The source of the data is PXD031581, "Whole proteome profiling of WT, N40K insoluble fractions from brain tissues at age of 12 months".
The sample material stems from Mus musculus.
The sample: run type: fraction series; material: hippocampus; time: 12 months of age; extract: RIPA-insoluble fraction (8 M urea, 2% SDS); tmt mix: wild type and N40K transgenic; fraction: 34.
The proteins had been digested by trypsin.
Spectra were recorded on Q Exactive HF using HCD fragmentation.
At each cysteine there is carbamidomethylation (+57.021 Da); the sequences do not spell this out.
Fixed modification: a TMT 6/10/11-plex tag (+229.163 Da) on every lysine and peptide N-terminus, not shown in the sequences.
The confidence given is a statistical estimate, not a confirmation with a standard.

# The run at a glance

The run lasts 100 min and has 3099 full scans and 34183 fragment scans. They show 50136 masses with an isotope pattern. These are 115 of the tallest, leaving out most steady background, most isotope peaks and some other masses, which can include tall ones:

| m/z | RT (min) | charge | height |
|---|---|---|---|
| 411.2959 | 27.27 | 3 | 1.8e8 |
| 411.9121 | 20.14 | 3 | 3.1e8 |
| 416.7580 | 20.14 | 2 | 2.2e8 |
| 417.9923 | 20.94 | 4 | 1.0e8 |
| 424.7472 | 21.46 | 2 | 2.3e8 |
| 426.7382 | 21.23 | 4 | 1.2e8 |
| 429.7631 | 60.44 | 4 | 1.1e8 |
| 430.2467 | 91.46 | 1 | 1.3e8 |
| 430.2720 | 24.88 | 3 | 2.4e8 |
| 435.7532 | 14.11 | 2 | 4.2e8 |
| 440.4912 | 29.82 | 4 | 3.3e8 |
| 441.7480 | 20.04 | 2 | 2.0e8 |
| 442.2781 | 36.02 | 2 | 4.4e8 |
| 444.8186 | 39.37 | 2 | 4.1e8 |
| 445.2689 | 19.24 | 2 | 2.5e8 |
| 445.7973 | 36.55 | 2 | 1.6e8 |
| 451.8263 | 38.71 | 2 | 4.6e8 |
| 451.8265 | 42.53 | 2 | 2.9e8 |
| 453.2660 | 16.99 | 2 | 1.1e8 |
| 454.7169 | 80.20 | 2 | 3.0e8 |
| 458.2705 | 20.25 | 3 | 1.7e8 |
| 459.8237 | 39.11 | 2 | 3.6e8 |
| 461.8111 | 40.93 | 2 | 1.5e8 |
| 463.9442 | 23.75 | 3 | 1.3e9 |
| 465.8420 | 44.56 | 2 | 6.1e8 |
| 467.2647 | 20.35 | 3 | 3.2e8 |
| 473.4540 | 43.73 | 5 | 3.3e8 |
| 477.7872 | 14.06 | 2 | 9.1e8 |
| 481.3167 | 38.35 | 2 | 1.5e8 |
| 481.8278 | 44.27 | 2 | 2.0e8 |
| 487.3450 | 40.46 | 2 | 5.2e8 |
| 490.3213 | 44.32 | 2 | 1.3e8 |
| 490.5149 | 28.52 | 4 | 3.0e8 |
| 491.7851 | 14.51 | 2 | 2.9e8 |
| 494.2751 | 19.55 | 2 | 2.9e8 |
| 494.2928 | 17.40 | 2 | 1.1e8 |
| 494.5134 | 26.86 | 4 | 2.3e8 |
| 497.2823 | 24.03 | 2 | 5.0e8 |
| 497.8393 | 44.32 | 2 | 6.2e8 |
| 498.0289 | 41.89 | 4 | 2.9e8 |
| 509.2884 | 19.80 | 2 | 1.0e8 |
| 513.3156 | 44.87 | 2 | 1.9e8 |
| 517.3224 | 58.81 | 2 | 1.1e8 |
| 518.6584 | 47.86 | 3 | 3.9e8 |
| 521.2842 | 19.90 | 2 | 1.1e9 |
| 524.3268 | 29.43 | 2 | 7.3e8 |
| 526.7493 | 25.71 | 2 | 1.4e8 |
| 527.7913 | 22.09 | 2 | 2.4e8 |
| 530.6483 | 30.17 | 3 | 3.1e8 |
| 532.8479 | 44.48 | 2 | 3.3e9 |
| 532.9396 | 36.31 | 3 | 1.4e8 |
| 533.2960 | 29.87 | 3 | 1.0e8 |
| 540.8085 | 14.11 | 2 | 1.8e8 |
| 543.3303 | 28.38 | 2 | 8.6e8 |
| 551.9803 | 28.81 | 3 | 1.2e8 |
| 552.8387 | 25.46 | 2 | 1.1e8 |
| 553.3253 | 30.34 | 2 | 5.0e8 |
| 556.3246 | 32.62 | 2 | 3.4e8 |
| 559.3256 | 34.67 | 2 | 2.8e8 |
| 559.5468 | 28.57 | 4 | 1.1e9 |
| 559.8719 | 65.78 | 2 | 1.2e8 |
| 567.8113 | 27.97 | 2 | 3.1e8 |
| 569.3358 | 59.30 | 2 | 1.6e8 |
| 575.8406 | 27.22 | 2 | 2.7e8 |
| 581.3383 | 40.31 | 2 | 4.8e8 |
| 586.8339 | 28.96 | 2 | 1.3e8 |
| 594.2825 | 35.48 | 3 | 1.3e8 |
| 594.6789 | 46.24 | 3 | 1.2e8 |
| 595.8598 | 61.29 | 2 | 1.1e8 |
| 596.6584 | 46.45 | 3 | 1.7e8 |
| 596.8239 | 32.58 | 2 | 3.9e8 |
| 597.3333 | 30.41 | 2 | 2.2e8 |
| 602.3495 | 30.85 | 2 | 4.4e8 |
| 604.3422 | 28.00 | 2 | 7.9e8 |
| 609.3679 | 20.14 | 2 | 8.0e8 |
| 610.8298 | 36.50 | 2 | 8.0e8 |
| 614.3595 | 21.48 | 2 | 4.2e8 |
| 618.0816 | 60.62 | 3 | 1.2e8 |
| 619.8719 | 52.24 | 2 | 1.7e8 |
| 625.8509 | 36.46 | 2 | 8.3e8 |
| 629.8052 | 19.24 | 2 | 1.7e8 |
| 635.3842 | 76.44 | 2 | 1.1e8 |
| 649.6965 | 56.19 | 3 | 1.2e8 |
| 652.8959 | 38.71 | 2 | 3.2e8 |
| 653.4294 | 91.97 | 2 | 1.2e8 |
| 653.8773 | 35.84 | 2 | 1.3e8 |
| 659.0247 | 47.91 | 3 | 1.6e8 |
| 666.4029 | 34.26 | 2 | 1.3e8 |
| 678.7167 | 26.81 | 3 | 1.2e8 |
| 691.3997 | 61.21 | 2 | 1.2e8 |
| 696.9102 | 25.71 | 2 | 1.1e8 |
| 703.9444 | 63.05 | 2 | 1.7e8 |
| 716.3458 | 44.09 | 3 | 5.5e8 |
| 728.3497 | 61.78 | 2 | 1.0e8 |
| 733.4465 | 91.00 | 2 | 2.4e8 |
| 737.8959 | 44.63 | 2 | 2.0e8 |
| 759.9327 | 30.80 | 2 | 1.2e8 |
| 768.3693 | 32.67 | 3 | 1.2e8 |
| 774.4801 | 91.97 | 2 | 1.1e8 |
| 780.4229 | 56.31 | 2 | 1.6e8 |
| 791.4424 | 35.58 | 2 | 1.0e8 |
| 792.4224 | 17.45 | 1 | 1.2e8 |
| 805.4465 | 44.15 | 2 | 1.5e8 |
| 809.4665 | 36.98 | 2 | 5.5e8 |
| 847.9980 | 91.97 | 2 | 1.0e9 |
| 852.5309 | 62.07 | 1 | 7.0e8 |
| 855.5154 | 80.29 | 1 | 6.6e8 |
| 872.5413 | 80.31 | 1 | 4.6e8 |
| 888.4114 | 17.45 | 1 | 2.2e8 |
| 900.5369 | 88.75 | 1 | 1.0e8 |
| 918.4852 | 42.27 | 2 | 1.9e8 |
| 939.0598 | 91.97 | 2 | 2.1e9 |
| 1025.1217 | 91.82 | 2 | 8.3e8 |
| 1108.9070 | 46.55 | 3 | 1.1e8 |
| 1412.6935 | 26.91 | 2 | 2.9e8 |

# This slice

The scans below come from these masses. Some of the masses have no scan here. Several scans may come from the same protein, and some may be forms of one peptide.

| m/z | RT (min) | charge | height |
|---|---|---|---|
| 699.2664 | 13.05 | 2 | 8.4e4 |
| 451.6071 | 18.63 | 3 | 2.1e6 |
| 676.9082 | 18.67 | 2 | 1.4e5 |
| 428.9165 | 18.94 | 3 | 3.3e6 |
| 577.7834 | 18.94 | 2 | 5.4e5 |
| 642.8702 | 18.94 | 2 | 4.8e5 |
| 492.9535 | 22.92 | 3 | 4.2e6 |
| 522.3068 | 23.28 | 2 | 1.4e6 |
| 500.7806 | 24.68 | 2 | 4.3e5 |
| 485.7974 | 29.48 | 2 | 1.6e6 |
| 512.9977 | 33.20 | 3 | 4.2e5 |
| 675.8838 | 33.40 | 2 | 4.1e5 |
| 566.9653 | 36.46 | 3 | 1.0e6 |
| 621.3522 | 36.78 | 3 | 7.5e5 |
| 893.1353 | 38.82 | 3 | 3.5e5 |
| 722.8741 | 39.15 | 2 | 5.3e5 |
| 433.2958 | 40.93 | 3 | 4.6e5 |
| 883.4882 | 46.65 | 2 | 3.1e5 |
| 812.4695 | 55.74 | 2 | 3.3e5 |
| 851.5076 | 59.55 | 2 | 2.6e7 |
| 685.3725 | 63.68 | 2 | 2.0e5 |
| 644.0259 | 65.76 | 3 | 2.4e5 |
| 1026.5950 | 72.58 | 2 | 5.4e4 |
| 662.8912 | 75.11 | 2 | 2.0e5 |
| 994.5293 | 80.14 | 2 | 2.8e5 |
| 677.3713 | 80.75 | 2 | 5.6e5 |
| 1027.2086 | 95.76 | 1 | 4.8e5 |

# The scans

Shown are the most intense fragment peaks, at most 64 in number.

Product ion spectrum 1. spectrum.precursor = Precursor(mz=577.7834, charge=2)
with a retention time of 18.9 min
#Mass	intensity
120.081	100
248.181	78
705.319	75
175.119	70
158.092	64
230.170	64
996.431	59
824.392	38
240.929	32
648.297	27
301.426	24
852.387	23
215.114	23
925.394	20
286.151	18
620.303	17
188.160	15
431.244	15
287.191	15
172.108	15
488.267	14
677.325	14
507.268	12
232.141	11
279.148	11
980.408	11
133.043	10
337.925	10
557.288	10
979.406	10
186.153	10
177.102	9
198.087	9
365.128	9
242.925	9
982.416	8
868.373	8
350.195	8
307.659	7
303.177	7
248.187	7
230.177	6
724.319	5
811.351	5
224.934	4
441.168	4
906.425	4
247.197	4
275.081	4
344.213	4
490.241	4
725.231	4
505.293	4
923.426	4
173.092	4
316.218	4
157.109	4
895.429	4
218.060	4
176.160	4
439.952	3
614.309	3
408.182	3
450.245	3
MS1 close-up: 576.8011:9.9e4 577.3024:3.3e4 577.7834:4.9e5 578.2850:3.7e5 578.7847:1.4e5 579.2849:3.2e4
Candidate: GGSGCGFAGR
Match confidence: very strong, 99%
Protein: SAM and SH3 domain containing 1 (Sash1, A0A1D5RMH4)
Fragment matches: F immonium = 120.081; C(cam) immonium = 133.043; y1-18 = 157.109; y1-17 = 158.092; y1 = 175.119; y2-17 = 215.114; int. GC = 218.060; intact tag = 230.170; y2 = 232.141; int. GCG = 275.081; y3-17 = 286.151; b1 = 287.191; y3 = 303.177; a2 = 316.218; b2 = 344.213; int. CGF = 365.128; b3 = 431.244; y4 = 450.245; b4 = 488.267; y5-17 = 490.241; y5 = 507.268; a5 = 620.303; b5 = 648.297; a6 = 677.325; b6 = 705.319; y7 = 724.319; y8 = 811.351; a7 = 824.392; b7 = 852.387; y9 = 868.373; a8 = 895.429; b8 = 923.426

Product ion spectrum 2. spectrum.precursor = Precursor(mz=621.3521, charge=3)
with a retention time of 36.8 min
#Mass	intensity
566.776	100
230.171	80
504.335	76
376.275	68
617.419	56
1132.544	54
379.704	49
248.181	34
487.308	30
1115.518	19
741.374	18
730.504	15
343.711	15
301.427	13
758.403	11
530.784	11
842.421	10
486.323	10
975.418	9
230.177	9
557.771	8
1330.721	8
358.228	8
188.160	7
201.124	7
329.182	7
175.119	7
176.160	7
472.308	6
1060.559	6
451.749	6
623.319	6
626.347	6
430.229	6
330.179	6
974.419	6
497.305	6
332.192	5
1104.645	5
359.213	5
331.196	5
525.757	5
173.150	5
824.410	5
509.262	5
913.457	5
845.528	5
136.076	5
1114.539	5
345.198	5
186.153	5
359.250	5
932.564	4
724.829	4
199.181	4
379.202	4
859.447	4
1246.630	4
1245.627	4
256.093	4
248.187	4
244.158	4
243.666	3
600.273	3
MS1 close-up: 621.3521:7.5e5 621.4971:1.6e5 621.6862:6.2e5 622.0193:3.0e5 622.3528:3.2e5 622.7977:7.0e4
Candidate: QREN(+0.98)TASDILQK
Match confidence: strong, 85%
Next best: Q(+0.98)RENTASDILQK, very weak, 15%
Protein: DnaJ homolog subfamily C member 11 (Dnajc11, Q5U458)
Fragment matches for the first candidate: intact tag = 230.171; y2-17^2 = 244.158; b1 = 358.228; y1-17 = 359.250; y1 = 376.275; b4^2 = 379.704; b5^2 = 430.229; y2-18 = 486.323; y2-17 = 487.308; b2-17 = 497.305; y2 = 504.335; b7^2 = 509.262; b8-18^2 = 557.771; b8^2 = 566.776; y3 = 617.419; b9^2 = 623.319; b3-17 = 626.347; y4 = 730.504; b4-17 = 741.374; b4 = 758.403; b5-17 = 842.421; y5 = 845.528; b5 = 859.447; b6-17 = 913.457; y6 = 932.564; y8 = 1104.645; b8-18 = 1114.539; b8-17 = 1115.518; b8 = 1132.544; b9 = 1245.627; b9 iso1 = 1246.630

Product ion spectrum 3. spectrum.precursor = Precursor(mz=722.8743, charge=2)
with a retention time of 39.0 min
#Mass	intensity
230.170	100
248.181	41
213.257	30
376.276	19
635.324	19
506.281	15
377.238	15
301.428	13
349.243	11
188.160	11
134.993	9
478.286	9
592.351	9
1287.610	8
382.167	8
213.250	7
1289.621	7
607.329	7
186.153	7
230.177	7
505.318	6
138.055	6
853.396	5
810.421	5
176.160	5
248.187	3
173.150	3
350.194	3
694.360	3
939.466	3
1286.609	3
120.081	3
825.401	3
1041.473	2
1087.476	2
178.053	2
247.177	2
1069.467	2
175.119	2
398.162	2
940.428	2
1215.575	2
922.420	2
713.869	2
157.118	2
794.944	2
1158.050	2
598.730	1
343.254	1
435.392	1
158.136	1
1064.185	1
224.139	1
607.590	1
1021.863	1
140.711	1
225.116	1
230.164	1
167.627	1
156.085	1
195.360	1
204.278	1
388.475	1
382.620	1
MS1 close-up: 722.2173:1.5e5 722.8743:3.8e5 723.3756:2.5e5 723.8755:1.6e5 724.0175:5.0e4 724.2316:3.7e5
Candidate: FEESMSEK
Match confidence: very strong, 99%
Protein: Golgi apparatus protein 1 (Glg1, Q61543)
Fragment matches: F immonium = 120.081; intact tag = 230.170; a1 = 349.243; y1 = 376.276; b1 = 377.238; a2 = 478.286; y2 = 505.318; b2 = 506.281; y3 = 592.351; a3 = 607.329; b3 = 635.324; prec-18^2 = 713.869; y5 = 810.421; a5 = 825.401; b5 = 853.396; b6-18 = 922.420; y6 = 939.466; b6 = 940.428; a7 = 1041.473; b7 = 1069.467

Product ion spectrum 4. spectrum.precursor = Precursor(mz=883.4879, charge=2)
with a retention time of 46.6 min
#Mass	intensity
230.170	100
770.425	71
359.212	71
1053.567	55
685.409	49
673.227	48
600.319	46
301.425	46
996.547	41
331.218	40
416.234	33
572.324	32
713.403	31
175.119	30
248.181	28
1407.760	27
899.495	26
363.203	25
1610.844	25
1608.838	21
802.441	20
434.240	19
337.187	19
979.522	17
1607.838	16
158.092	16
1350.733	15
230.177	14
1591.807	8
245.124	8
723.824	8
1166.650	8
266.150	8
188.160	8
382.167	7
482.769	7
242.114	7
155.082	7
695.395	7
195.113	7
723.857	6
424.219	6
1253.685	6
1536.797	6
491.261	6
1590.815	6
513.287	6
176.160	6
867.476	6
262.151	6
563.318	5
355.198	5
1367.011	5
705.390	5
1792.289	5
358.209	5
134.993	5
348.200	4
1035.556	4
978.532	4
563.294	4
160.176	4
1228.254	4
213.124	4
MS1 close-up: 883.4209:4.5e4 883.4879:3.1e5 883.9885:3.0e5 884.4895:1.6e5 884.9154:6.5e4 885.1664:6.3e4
Candidate: EGPSLGPPPAASTLSR
Match confidence: very strong, 99%
Protein: E3 ubiquitin-protein ligase BRE1B (Rnf40, Q3U319)
Fragment matches: int. GP = 155.082; y1-17 = 158.092; y1 = 175.119; int. PP = 195.113; intact tag = 230.170; int. GPS = 242.114; y2-17 = 245.124; y2 = 262.151; int. PPA = 266.150; a1 = 331.218; int. PPAA = 337.187; int. GPSL = 355.198; y3-17 = 358.209; b1 = 359.212; int. PPPA = 363.203; b2 = 416.234; int. PPAAS = 424.219; int. PPPAA = 434.240; b3 = 513.287; y5 = 563.318; a4 = 572.324; b4 = 600.319; a5 = 685.409; b5-18 = 695.395; y7 = 705.390; b5 = 713.403; b6 = 770.425; y8 = 802.441; b7 = 867.476; y9 = 899.495; y10-18 = 978.532; y10-17 = 979.522; y10 = 996.547; y11-18 = 1035.556; y11 = 1053.567; y12 = 1166.650; y13 = 1253.685; y14 = 1350.733; y15 = 1407.760

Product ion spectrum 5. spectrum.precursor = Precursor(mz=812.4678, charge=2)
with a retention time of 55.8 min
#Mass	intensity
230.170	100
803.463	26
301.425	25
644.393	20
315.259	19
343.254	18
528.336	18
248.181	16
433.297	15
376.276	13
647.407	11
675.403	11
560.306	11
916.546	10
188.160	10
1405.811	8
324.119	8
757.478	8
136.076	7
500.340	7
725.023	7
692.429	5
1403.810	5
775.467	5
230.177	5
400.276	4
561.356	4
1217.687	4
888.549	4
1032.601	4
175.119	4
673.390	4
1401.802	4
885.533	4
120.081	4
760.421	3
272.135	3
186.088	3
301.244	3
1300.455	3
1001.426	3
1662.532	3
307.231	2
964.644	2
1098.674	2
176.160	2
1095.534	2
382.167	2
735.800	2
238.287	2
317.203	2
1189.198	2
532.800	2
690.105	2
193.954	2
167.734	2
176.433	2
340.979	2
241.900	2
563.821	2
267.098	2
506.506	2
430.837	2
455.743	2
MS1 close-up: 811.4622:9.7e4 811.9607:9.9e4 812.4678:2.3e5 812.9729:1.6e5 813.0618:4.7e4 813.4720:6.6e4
Candidate: IGQFQLM(+15.99)QGK
Match confidence: very strong, 99%
Protein: Isovaleryl-CoA dehydrogenase, mitochondrial (Ivd, Q9JHI5)
Fragment matches: F immonium = 120.081; intact tag = 230.170; a1 = 315.259; b1 = 343.254; y1 = 376.276; b2 = 400.276; y2 = 433.297; a3 = 500.340; b3 = 528.336; y3 = 561.356; y4-64 = 644.393; a4 = 647.407; b4 = 675.403; y5-64 = 757.478; a5 = 775.467; b5 = 803.463; y6-64 = 885.533; a6 = 888.549; b6 = 916.546; y7-64 = 1032.601; y9-64 = 1217.687

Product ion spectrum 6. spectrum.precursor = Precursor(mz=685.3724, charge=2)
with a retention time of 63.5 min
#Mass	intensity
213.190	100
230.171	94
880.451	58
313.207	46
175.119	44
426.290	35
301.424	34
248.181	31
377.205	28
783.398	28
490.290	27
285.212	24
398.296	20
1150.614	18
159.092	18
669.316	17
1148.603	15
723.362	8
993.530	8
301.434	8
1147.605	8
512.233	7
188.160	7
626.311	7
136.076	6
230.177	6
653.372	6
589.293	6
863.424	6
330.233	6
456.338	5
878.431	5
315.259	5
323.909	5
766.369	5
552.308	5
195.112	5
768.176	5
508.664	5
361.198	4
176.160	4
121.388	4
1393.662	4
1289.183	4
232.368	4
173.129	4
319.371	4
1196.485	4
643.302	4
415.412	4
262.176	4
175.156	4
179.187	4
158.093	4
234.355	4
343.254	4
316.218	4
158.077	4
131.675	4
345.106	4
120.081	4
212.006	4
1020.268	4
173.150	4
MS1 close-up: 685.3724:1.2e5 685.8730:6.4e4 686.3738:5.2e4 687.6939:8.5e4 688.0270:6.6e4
Candidate: M(+15.99)LPPPPMWR
Match confidence: very strong, 99%
Protein: RNA-binding protein with serine-rich domain 1 (Rnps1, Q99M28)
Fragment matches: y1-17 = 158.093; W immonium = 159.092; y1 = 175.119; intact tag = 230.171; y2 = 361.198; b1 = 377.205; b2-64 = 426.290; b2 = 490.290; int. PPMW = 512.233; y4 = 589.293; prec-64^2 = 653.372; y5-17 = 669.316; y6-17 = 766.369; y6 = 783.398; y7-17 = 863.424; y7 = 880.451; y8 = 993.530

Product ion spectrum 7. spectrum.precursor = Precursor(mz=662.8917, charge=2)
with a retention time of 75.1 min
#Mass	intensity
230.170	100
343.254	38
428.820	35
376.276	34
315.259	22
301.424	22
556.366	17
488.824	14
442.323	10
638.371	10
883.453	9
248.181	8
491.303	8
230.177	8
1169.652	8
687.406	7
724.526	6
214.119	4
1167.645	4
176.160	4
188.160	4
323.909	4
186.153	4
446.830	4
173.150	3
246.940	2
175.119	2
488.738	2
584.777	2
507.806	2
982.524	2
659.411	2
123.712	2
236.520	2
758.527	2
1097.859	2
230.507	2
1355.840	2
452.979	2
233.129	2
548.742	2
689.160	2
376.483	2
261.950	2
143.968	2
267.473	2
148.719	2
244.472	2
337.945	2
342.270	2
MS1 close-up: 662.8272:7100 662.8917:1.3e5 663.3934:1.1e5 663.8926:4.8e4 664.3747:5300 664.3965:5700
Candidate: LVNMFDK
Match confidence: very strong, 99%
Protein: Chaperone Ric-8A (Ric8a, Q3TIR3)
Fragment matches: intact tag = 230.170; a1 = 315.259; b1 = 343.254; y1 = 376.276; b2 = 442.323; y2 = 491.303; b3 = 556.366; y3 = 638.371; a4 = 659.411; b4 = 687.406; y5 = 883.453; y6 = 982.524

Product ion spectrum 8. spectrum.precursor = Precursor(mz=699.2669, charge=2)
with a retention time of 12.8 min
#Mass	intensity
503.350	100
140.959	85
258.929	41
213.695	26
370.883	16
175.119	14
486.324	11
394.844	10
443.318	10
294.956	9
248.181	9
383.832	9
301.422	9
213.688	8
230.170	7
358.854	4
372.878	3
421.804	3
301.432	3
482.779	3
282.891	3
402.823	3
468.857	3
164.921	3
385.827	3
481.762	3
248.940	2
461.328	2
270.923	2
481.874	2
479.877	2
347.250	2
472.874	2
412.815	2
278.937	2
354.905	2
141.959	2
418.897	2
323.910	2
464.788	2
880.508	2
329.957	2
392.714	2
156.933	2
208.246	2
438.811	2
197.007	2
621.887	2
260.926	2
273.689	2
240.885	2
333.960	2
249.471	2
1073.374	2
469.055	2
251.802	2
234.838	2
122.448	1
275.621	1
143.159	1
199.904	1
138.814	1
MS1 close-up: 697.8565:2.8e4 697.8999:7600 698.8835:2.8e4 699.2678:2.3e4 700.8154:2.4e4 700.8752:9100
Candidate: unknown

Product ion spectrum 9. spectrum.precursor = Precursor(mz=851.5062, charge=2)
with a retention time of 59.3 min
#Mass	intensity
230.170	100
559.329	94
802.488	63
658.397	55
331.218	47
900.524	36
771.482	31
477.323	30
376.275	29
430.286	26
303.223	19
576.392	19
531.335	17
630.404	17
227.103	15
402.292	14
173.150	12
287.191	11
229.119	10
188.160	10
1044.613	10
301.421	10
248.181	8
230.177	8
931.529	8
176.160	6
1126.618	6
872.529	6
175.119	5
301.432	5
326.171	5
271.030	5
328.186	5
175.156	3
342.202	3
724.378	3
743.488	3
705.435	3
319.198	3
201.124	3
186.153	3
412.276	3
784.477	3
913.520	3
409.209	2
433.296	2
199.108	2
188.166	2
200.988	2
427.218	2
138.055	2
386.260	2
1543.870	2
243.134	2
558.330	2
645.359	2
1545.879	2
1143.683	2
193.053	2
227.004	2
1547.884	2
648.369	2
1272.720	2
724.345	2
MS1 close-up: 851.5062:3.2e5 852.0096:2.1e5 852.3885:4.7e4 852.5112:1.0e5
Candidate: TVEVLEPEVTK
Match confidence: very strong, 99%
Protein: Cytoplasmic FMR1-interacting protein 1 (Cyfip1, Q7TMB8) (or a close relative)
Fragment matches: int. EP-28 = 199.108; int. VT = 201.124; int. EP = 227.103; int. VE = 229.119; intact tag = 230.170; int. LE = 243.134; a1 = 303.223; int. PEV = 326.171; int. VEV = 328.186; b1 = 331.218; int. EVL = 342.202; y1 = 376.275; a2 = 402.292; b2-18 = 412.276; int. PEVT = 427.218; b2 = 430.286; y2 = 477.323; a3 = 531.335; b3 = 559.329; y3 = 576.392; a4 = 630.404; b4 = 658.397; y4 = 705.435; a5 = 743.488; b5 = 771.482; y5-18 = 784.477; y5 = 802.488; a6 = 872.529; b6 = 900.524; y6-18 = 913.520; y6 = 931.529; y7 = 1044.613; b8 = 1126.618; y8 = 1143.683; y9 = 1272.720

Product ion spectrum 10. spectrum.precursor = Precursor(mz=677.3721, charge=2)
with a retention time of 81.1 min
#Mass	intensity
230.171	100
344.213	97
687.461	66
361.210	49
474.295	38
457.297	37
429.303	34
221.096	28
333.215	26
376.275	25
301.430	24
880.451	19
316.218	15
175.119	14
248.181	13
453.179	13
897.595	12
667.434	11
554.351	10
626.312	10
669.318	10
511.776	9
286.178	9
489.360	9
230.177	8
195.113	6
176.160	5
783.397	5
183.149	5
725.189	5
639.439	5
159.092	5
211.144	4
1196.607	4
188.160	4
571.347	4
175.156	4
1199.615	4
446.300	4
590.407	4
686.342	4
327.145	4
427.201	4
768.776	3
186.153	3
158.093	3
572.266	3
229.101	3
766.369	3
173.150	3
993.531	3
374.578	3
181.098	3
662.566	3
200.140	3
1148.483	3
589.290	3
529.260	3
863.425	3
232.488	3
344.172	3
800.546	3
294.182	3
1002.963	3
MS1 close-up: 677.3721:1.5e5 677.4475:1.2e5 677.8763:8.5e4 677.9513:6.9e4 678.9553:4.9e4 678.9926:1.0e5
Against scan 6, this peptide measures about 16.00 Da lighter. The peaks in common include that scan's y1, y4, y6 and y7. Shifted by that mass: scan 6's b1 to 361.210, b2 to 474.295.
Candidate: MLPPPPMWR
Match confidence: very strong, 99%
Protein: RNA-binding protein with serine-rich domain 1 (Rnps1, Q99M28)
Fragment matches: y1-17 = 158.093; W immonium = 159.092; y1 = 175.119; intact tag = 230.171; a1 = 333.215; y2-17 = 344.172; b1 = 361.210; a2 = 446.300; b2 = 474.295; b3 = 571.347; y4-17 = 572.266; y4 = 589.290; y5-17 = 669.318; y5 = 686.342; y6-17 = 766.369; y6 = 783.397; y7-17 = 863.425; y7 = 880.451

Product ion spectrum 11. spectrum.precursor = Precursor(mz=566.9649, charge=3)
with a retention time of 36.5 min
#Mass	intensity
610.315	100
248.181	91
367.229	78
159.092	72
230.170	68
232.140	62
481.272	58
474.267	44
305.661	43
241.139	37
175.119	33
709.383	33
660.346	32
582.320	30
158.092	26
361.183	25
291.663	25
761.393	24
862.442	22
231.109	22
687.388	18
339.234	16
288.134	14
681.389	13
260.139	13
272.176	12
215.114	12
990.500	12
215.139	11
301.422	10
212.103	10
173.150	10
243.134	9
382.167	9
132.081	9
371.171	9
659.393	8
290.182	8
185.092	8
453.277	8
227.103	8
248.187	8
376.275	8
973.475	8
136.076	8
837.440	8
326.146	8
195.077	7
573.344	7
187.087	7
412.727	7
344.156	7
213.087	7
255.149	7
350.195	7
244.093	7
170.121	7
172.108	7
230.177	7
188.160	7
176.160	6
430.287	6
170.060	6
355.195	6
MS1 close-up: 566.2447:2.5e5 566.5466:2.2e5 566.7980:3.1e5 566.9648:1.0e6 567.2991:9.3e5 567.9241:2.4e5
Candidate: HNEVQTTWLEGR
Match confidence: very strong, 99%
Protein: E3 ubiquitin-protein ligase TRIM35 (Trim35, Q8C006)
Fragment matches: y1-17 = 158.092; W immonium = 159.092; y1 = 175.119; y2-17 = 215.114; int. LE-28 = 215.139; intact tag = 230.170; y2 = 232.140; b2^2 = 241.139; int. LE = 243.134; int. NE = 244.093; int. TW-28 = 260.139; int. TW = 288.134; b3^2 = 305.661; a1 = 339.234; y3-17 = 344.156; b4^2 = 355.195; y3 = 361.183; b1 = 367.229; a2 = 453.277; y4 = 474.267; b2 = 481.272; a3 = 582.320; b3 = 610.315; y5 = 660.346; a4 = 681.389; b4 = 709.383; y6 = 761.393; b5 = 837.440; y7 = 862.442; y8-17 = 973.475; y8 = 990.500

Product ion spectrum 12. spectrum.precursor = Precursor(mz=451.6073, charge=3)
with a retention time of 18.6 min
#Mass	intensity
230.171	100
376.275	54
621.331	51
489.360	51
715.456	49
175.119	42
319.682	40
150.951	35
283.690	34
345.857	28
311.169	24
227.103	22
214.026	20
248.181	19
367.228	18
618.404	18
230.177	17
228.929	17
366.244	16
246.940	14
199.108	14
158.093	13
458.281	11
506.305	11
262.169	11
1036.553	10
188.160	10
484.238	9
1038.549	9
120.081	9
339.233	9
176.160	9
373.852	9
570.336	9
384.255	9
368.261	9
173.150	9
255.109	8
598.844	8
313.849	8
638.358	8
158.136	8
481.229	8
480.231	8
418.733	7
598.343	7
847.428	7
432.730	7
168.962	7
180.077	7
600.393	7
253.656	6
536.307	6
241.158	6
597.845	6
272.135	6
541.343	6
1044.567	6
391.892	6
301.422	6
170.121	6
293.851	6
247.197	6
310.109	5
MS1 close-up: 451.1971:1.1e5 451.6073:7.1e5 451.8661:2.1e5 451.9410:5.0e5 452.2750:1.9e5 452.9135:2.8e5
Candidate: HRDPELK
Match confidence: very strong, 99%
Protein: DnaJ homolog subfamily C member 11 (Dnajc11, Q5U458)
Fragment matches: intact tag = 230.171; b2-17^2 = 253.656; b2^2 = 262.169; b3-17^2 = 311.169; b3^2 = 319.682; a1 = 339.233; b1 = 367.228; y1 = 376.275; b5^2 = 432.730; y2 = 489.360; b2-17 = 506.305; y3-18 = 600.393; y3 = 618.404; b3-17 = 621.331; b3 = 638.358; y4 = 715.456; b5-17 = 847.428

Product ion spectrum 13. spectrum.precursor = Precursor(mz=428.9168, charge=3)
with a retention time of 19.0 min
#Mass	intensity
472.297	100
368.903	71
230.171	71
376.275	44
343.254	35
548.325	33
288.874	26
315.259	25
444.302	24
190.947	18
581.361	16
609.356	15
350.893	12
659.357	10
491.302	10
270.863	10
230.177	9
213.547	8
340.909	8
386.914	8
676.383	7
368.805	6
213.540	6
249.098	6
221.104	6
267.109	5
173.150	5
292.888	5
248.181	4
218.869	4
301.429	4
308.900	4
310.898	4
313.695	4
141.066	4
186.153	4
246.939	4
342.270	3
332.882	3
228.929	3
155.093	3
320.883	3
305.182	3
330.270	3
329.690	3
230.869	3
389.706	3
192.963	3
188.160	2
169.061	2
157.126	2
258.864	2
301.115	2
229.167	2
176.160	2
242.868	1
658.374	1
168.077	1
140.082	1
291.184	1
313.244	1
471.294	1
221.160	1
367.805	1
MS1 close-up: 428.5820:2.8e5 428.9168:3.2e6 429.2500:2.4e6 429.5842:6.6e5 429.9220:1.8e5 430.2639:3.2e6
Candidate: IEHQGDK
Match confidence: very strong, 99%
Protein: Outer dense fiber protein 2 (Odf2, A3KGV1)
Fragment matches: intact tag = 230.171; int. EH-18 = 249.098; int. EH = 267.109; int. QGD = 301.115; b3^2 = 305.182; a1 = 315.259; y4-18^2 = 329.690; b1 = 343.254; y1 = 376.275; a2 = 444.302; b2 = 472.297; y2 = 491.302; y3 = 548.325; a3 = 581.361; b3 = 609.356; y4-18 = 658.374; y4-17 = 659.357; y4 = 676.383

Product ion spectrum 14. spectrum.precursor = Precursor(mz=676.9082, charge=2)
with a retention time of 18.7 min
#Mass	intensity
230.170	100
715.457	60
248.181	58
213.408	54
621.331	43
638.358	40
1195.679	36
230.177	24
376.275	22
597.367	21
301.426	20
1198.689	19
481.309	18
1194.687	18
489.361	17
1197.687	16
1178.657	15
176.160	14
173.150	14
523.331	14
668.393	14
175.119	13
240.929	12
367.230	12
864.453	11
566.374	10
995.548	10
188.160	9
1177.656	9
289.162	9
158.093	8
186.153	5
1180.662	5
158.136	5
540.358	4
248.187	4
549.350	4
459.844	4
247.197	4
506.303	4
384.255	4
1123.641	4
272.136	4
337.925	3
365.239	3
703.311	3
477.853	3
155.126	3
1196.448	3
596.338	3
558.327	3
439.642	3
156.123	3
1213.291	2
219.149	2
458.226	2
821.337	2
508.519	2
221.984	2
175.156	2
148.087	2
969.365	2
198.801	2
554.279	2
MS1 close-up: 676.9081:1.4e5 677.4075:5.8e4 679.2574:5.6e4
Same neutral mass as scan 12, in a different charge state and at about the same time. The peaks in common include scan 12's b1, b3, y1, y2 and y4.
Candidate: HRDPELK
Match confidence: strong, 90%
Protein: DnaJ homolog subfamily C member 11 (Dnajc11, Q5U458)
Fragment matches: intact tag = 230.170; b1 = 367.230; y1 = 376.275; y2 = 489.361; b2-17 = 506.303; b2 = 523.331; b3-17 = 621.331; b3 = 638.358; prec-17^2 = 668.393; y4 = 715.457; b5 = 864.453

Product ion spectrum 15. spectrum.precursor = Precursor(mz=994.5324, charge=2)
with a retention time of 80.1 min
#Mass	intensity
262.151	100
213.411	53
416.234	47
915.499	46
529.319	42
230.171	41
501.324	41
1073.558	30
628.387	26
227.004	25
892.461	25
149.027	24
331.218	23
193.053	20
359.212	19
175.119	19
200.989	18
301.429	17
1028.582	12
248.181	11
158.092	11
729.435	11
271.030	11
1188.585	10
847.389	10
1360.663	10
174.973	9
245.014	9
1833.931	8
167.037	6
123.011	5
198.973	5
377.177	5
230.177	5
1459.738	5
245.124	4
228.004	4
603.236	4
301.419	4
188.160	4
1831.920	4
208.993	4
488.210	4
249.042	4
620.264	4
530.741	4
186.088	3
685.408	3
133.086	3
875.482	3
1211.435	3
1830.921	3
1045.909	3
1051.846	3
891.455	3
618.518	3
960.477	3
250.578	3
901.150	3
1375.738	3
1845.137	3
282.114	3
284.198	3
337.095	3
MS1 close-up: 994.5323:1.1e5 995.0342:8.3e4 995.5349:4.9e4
Candidate: EGIVTADIIGVANEDSR
Match confidence: very strong, 99%
Protein: Teneurin-1 (Tenm1, Q9WTS4)
Fragment matches: y1-17 = 158.092; y1 = 175.119; int. AN = 186.088; intact tag = 230.171; y2-17 = 245.124; y2 = 262.151; int. IIG = 284.198; a1 = 331.218; b1 = 359.212; y3 = 377.177; b2 = 416.234; y4-18 = 488.210; a3 = 501.324; b3 = 529.319; y5-17 = 603.236; y5 = 620.264; b4 = 628.387; b5 = 729.435; y8 = 847.389; b7 = 915.499; y9 = 960.477; b8 = 1028.582; y10 = 1073.558; y11 = 1188.585; y13 = 1360.663; y14 = 1459.738

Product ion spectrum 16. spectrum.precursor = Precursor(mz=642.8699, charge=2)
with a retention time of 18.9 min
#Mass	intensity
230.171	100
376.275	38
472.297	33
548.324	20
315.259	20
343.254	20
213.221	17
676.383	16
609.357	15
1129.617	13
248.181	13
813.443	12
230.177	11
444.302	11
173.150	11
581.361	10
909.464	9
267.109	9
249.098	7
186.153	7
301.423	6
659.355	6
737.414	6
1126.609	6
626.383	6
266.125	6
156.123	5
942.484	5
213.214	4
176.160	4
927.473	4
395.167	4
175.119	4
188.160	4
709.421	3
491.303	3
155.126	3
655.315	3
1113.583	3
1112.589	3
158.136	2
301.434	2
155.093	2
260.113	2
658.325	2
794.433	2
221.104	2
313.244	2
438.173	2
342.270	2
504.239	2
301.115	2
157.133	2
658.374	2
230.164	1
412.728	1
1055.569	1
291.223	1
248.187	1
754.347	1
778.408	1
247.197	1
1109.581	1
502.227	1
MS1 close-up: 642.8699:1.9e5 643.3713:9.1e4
The same neutral mass as scan 13, at another charge and at about the same time. Recurring here: scan 13's b1, b2, b3, y1, y2, y3 and y4.
Candidate: IEHQGDK
Match confidence: very strong, 99%
Protein: Outer dense fiber protein 2 (Odf2, A3KGV1)
Fragment matches: intact tag = 230.171; int. EH-18 = 249.098; int. HQ = 266.125; int. EH = 267.109; int. QGD = 301.115; a1 = 315.259; b1 = 343.254; y1 = 376.275; int. EHQ = 395.167; int. HQGD = 438.173; a2 = 444.302; b2 = 472.297; y2 = 491.303; y3 = 548.324; a3 = 581.361; b3 = 609.357; y4-18 = 658.374; y4-17 = 659.355; y4 = 676.383; a4 = 709.421; b4 = 737.414; b5 = 794.433; y5 = 813.443; b6 = 909.464; y6 = 942.484

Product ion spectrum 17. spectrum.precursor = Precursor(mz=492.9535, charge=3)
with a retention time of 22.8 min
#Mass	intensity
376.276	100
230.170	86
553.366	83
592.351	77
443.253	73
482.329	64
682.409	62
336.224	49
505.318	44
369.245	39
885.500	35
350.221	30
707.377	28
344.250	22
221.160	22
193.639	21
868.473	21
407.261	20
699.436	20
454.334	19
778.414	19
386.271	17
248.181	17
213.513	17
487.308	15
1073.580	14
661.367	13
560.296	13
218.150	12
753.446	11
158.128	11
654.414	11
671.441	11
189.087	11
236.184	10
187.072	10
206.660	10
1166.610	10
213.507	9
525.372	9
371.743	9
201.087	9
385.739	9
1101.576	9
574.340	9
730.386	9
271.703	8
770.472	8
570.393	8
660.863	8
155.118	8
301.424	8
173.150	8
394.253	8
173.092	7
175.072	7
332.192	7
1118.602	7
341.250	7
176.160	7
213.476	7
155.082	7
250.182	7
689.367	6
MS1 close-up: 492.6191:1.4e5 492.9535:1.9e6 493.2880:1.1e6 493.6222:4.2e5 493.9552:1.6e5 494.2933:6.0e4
Candidate: RLAEADSEK
Match confidence: very strong, 99%
Protein: Outer dense fiber protein 2 (Odf2, A3KGV1)
Fragment matches: int. AE-28 = 173.092; int. AD = 187.072; b1^2 = 193.639; int. AE = 201.087; intact tag = 230.170; b2^2 = 250.182; b4^2 = 350.221; y1 = 376.276; b5^2 = 385.739; b1 = 386.271; b6^2 = 443.253; b2-17 = 482.329; y2-18 = 487.308; y2 = 505.318; b3-17 = 553.366; b3 = 570.393; y3-18 = 574.340; y3 = 592.351; a4 = 671.441; b4-17 = 682.409; y4-18 = 689.367; b4 = 699.436; y4 = 707.377; b5-17 = 753.446; b5 = 770.472; y5 = 778.414; b6-17 = 868.473; b6 = 885.500; a8 = 1073.580; b8 = 1101.576

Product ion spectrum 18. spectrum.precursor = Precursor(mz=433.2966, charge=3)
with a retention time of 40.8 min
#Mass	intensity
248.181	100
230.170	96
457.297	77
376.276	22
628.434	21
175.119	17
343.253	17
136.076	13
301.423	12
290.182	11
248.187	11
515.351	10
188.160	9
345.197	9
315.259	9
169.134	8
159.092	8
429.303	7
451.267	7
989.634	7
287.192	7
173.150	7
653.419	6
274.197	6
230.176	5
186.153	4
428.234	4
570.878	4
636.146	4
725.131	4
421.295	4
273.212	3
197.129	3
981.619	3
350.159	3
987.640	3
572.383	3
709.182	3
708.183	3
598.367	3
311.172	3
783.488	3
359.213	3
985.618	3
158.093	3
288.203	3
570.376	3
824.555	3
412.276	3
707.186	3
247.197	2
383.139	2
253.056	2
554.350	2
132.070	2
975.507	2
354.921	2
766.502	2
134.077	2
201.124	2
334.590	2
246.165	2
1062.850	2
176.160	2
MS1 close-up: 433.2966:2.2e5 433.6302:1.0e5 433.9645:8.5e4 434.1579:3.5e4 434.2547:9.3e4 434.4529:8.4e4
Candidate: LNPVLRK
Match confidence: strong, 85%
Protein: Golgi apparatus protein 1 (Glg1, Q61543)
Fragment matches: intact tag = 230.170; int. NPV = 311.172; a1 = 315.259; b1 = 343.253; y1 = 376.276; y5^2 = 421.295; a2 = 429.303; b2 = 457.297; y2-17 = 515.351; b3 = 554.350; y3-17 = 628.434; b4 = 653.419; b5 = 766.502; y5-17 = 824.555

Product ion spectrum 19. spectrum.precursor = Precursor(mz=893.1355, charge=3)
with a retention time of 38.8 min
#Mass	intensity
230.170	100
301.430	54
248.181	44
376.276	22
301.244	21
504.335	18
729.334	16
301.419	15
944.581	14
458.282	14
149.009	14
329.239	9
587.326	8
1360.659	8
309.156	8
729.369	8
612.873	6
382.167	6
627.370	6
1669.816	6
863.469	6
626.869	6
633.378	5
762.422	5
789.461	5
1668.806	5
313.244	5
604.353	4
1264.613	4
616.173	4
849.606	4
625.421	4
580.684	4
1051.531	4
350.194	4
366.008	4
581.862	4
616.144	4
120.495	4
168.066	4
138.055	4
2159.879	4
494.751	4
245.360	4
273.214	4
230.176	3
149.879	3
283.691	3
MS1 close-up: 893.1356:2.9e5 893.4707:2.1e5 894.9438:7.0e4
Candidate: VEEKPPNPM(+15.99)EGMTEEQK isolated at M+1
Match confidence: moderate, 75%
Next best: VEEKPPNP(+15.99)MEGMTEEQK isolated at M+1, very weak, 20%
Protein: Chaperone Ric-8A (Ric8a, Q3TIR3)
Fragment matches for the first candidate: intact tag = 230.170; a1 = 301.244; int. PPN = 309.156; b1 = 329.239; y1 = 376.276; b2 = 458.282; y2 = 504.335; b3 = 587.326; b7^2 = 626.869; b7^2 iso1 = 627.370; y3 = 633.378; y4 = 762.422; y5 = 863.469; b4 = 944.581; y7 = 1051.531; y10-64 = 1360.659; y13-64 = 1668.806; y13-64 iso1 = 1669.816

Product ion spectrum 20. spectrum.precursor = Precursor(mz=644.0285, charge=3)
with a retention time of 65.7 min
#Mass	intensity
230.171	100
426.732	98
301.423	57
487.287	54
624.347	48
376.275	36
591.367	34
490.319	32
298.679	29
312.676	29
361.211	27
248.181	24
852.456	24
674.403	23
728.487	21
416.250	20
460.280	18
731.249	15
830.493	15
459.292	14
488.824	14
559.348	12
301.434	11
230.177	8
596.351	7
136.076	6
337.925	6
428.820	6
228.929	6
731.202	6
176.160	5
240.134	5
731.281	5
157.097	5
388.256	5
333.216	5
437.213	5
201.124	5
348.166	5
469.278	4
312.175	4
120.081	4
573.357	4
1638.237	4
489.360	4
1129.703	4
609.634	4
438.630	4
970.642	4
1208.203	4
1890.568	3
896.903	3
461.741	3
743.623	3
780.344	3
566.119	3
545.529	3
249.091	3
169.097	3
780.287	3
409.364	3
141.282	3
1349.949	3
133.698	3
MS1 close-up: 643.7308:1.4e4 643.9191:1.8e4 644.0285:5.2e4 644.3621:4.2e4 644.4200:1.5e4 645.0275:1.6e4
Candidate: WAHLDIAGVM(+15.99)TNK
Match confidence: very strong, 99%
Protein: Cytosol aminopeptidase (Lap3, Q9CPY7)
Fragment matches: int. GV = 157.097; intact tag = 230.171; int. M(+15.99)T = 249.091; b3^2 = 312.676; y1 = 376.275; a1 = 388.256; b1 = 416.250; b5^2 = 426.732; int. AHLD = 437.213; a2 = 459.292; b2-18 = 469.278; b2 = 487.287; y2 = 490.319; y3-18 = 573.357; y3 = 591.367; a3 = 596.351; b3 = 624.347; y4-64 = 674.403; y6-64 = 830.493; b5 = 852.456

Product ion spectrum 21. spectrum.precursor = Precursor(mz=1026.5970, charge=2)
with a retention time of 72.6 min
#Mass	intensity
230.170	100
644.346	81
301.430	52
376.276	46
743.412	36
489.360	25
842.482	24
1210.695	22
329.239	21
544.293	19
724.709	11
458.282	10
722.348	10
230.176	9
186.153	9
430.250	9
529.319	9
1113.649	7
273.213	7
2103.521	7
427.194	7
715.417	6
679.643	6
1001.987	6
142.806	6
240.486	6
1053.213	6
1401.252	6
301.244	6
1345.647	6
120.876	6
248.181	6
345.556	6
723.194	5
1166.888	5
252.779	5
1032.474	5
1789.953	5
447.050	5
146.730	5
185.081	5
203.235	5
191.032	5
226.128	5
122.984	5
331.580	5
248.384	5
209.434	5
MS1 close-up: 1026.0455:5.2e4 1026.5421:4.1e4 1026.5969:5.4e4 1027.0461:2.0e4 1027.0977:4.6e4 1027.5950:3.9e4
Candidate: VEADVVPPQVQGDLK
Match confidence: very strong, 99%
Protein: AHNAK nucleoprotein 2 (Ahnak2, A0A7N9VR94)
Fragment matches: intact tag = 230.170; a1 = 301.244; b1 = 329.239; y1 = 376.276; b2 = 458.282; y2 = 489.360; b3 = 529.319; b4 = 644.346; a5 = 715.417; b5 = 743.412; b6 = 842.482; y8 = 1113.649; y9 = 1210.695

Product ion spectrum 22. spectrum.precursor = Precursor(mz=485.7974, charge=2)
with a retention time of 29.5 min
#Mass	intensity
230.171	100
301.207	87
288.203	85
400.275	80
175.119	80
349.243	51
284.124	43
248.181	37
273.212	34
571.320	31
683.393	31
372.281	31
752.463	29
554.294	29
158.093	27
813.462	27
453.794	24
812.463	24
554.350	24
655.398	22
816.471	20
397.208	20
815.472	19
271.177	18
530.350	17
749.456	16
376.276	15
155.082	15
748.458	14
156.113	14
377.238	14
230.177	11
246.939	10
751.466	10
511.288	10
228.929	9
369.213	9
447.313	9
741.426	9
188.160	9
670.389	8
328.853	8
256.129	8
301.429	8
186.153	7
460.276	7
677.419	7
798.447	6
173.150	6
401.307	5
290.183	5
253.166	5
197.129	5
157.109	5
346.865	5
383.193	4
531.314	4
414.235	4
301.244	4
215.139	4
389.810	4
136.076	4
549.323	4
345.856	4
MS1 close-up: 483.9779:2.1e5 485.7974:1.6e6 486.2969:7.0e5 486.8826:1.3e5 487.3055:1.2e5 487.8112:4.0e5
Candidate: AVPGELR
Match confidence: moderate, 65%
Next best: AVPGEIR, very weak, 10%
Protein: E3 ubiquitin-protein ligase TRIM35 (Trim35, Q8C006) (or a close relative), if the peptide is right
Fragment matches for the first candidate: int. PG = 155.082; y1-18 = 157.109; y1-17 = 158.093; y1 = 175.119; int. VP = 197.129; intact tag = 230.171; y2-17 = 271.177; a1 = 273.212; int. PGE = 284.124; y2 = 288.203; b1 = 301.207; a2 = 372.281; int. VPGE = 383.193; int. PGEL = 397.208; b2 = 400.275; y5-17 = 554.294; b4 = 554.350; y5 = 571.320; a5 = 655.398; y6 = 670.389; b5 = 683.393

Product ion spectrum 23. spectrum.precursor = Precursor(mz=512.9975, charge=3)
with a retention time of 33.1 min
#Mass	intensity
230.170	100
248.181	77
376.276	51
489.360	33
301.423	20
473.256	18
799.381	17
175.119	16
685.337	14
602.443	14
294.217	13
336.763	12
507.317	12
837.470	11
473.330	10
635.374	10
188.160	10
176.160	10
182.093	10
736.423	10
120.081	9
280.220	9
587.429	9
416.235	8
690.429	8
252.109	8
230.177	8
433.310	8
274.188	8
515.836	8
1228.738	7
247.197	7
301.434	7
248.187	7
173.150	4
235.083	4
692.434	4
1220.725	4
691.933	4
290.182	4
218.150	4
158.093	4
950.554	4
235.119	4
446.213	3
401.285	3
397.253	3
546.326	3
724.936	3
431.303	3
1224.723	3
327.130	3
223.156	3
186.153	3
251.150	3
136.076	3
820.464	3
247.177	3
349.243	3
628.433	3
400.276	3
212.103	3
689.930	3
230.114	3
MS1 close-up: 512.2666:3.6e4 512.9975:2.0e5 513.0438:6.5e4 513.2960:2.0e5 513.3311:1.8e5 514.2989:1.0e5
Candidate: KITTQMK
Match confidence: very strong, 99%
Protein: Prolyl endopeptidase-like (Prepl, Q8C167)
Fragment matches: intact tag = 230.170; b1^2 = 294.217; y1 = 376.276; b3^2 = 401.285; y2 = 507.317; b5^2 = 515.836; b1 = 587.429; y3 = 635.374; y4 = 736.423; y5 = 837.470; y6 = 950.554

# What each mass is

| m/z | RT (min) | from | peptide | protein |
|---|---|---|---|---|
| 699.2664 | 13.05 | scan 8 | unknown | - |
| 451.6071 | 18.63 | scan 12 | HRDPELK | Dnajc11 |
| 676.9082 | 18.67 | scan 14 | HRDPELK | Dnajc11 |
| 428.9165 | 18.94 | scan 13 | IEHQGDK | Odf2 |
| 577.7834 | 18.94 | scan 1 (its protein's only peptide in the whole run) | GGSGCGFAGR | Sash1 (rests on one peptide) |
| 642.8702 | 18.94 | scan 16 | IEHQGDK | Odf2 |
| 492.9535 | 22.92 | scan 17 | RLAEADSEK | Odf2 |
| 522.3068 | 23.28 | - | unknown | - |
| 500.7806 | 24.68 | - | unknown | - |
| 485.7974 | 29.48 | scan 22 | AVPGELR (uncertain) | Trim35 (or a close relative), if the peptide is right |
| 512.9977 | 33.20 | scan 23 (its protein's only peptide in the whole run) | KITTQMK | Prepl (rests on one peptide) |
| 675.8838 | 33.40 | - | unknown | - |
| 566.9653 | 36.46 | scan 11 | HNEVQTTWLEGR | Trim35 |
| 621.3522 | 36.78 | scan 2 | QREN(+0.98)TASDILQK (site uncertain) | Dnajc11 |
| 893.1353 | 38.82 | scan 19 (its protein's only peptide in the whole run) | VEEKPPNPM(+15.99)EGMTEEQK isolated at M+1 (site uncertain) | Ric8a (rests on one peptide) |
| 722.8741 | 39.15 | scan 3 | FEESMSEK | Glg1 |
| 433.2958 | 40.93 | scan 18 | LNPVLRK | Glg1 |
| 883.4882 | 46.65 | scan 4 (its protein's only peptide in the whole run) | EGPSLGPPPAASTLSR | Rnf40 (rests on one peptide) |
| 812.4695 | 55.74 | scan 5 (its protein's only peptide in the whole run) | IGQFQLM(+15.99)QGK | Ivd (rests on one peptide) |
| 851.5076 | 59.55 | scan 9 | TVEVLEPEVTK | Cyfip1 (or a close relative) |
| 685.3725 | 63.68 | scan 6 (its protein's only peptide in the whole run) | M(+15.99)LPPPPMWR | Rnps1 (rests on one peptide) |
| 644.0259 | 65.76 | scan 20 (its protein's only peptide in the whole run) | WAHLDIAGVM(+15.99)TNK | Lap3 (rests on one peptide) |
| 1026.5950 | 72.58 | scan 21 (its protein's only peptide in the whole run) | VEADVVPPQVQGDLK | Ahnak2 (rests on one peptide) |
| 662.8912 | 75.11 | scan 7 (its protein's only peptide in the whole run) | LVNMFDK | Ric8a (rests on one peptide) |
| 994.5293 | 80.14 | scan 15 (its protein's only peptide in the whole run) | EGIVTADIIGVANEDSR | Tenm1 (rests on one peptide) |
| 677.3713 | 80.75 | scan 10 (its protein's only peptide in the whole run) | MLPPPPMWR | Rnps1 (rests on one peptide) |
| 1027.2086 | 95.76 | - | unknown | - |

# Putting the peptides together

- Scans 2, 12 and 14: 2 peptides of DnaJ homolog subfamily C member 11 (Dnajc11, Q5U458). These scans cover residues 46-52 and 423-434 of its 559 residues.
- Scans 3 and 18: 2 peptides of Golgi apparatus protein 1 (Glg1, Q61543). These scans cover residues 339-346 and 930-936 of its 1175 residues.
- Scans 7 and 19: 2 peptides of Chaperone Ric-8A (Ric8a, Q3TIR3). These scans cover residues 459-475 and 482-488 of its 530 residues.
- Scans 13, 16 and 17: 2 peptides of Outer dense fiber protein 2 (Odf2, A3KGV1). These scans cover residues 296-304 and 638-644 of its 830 residues.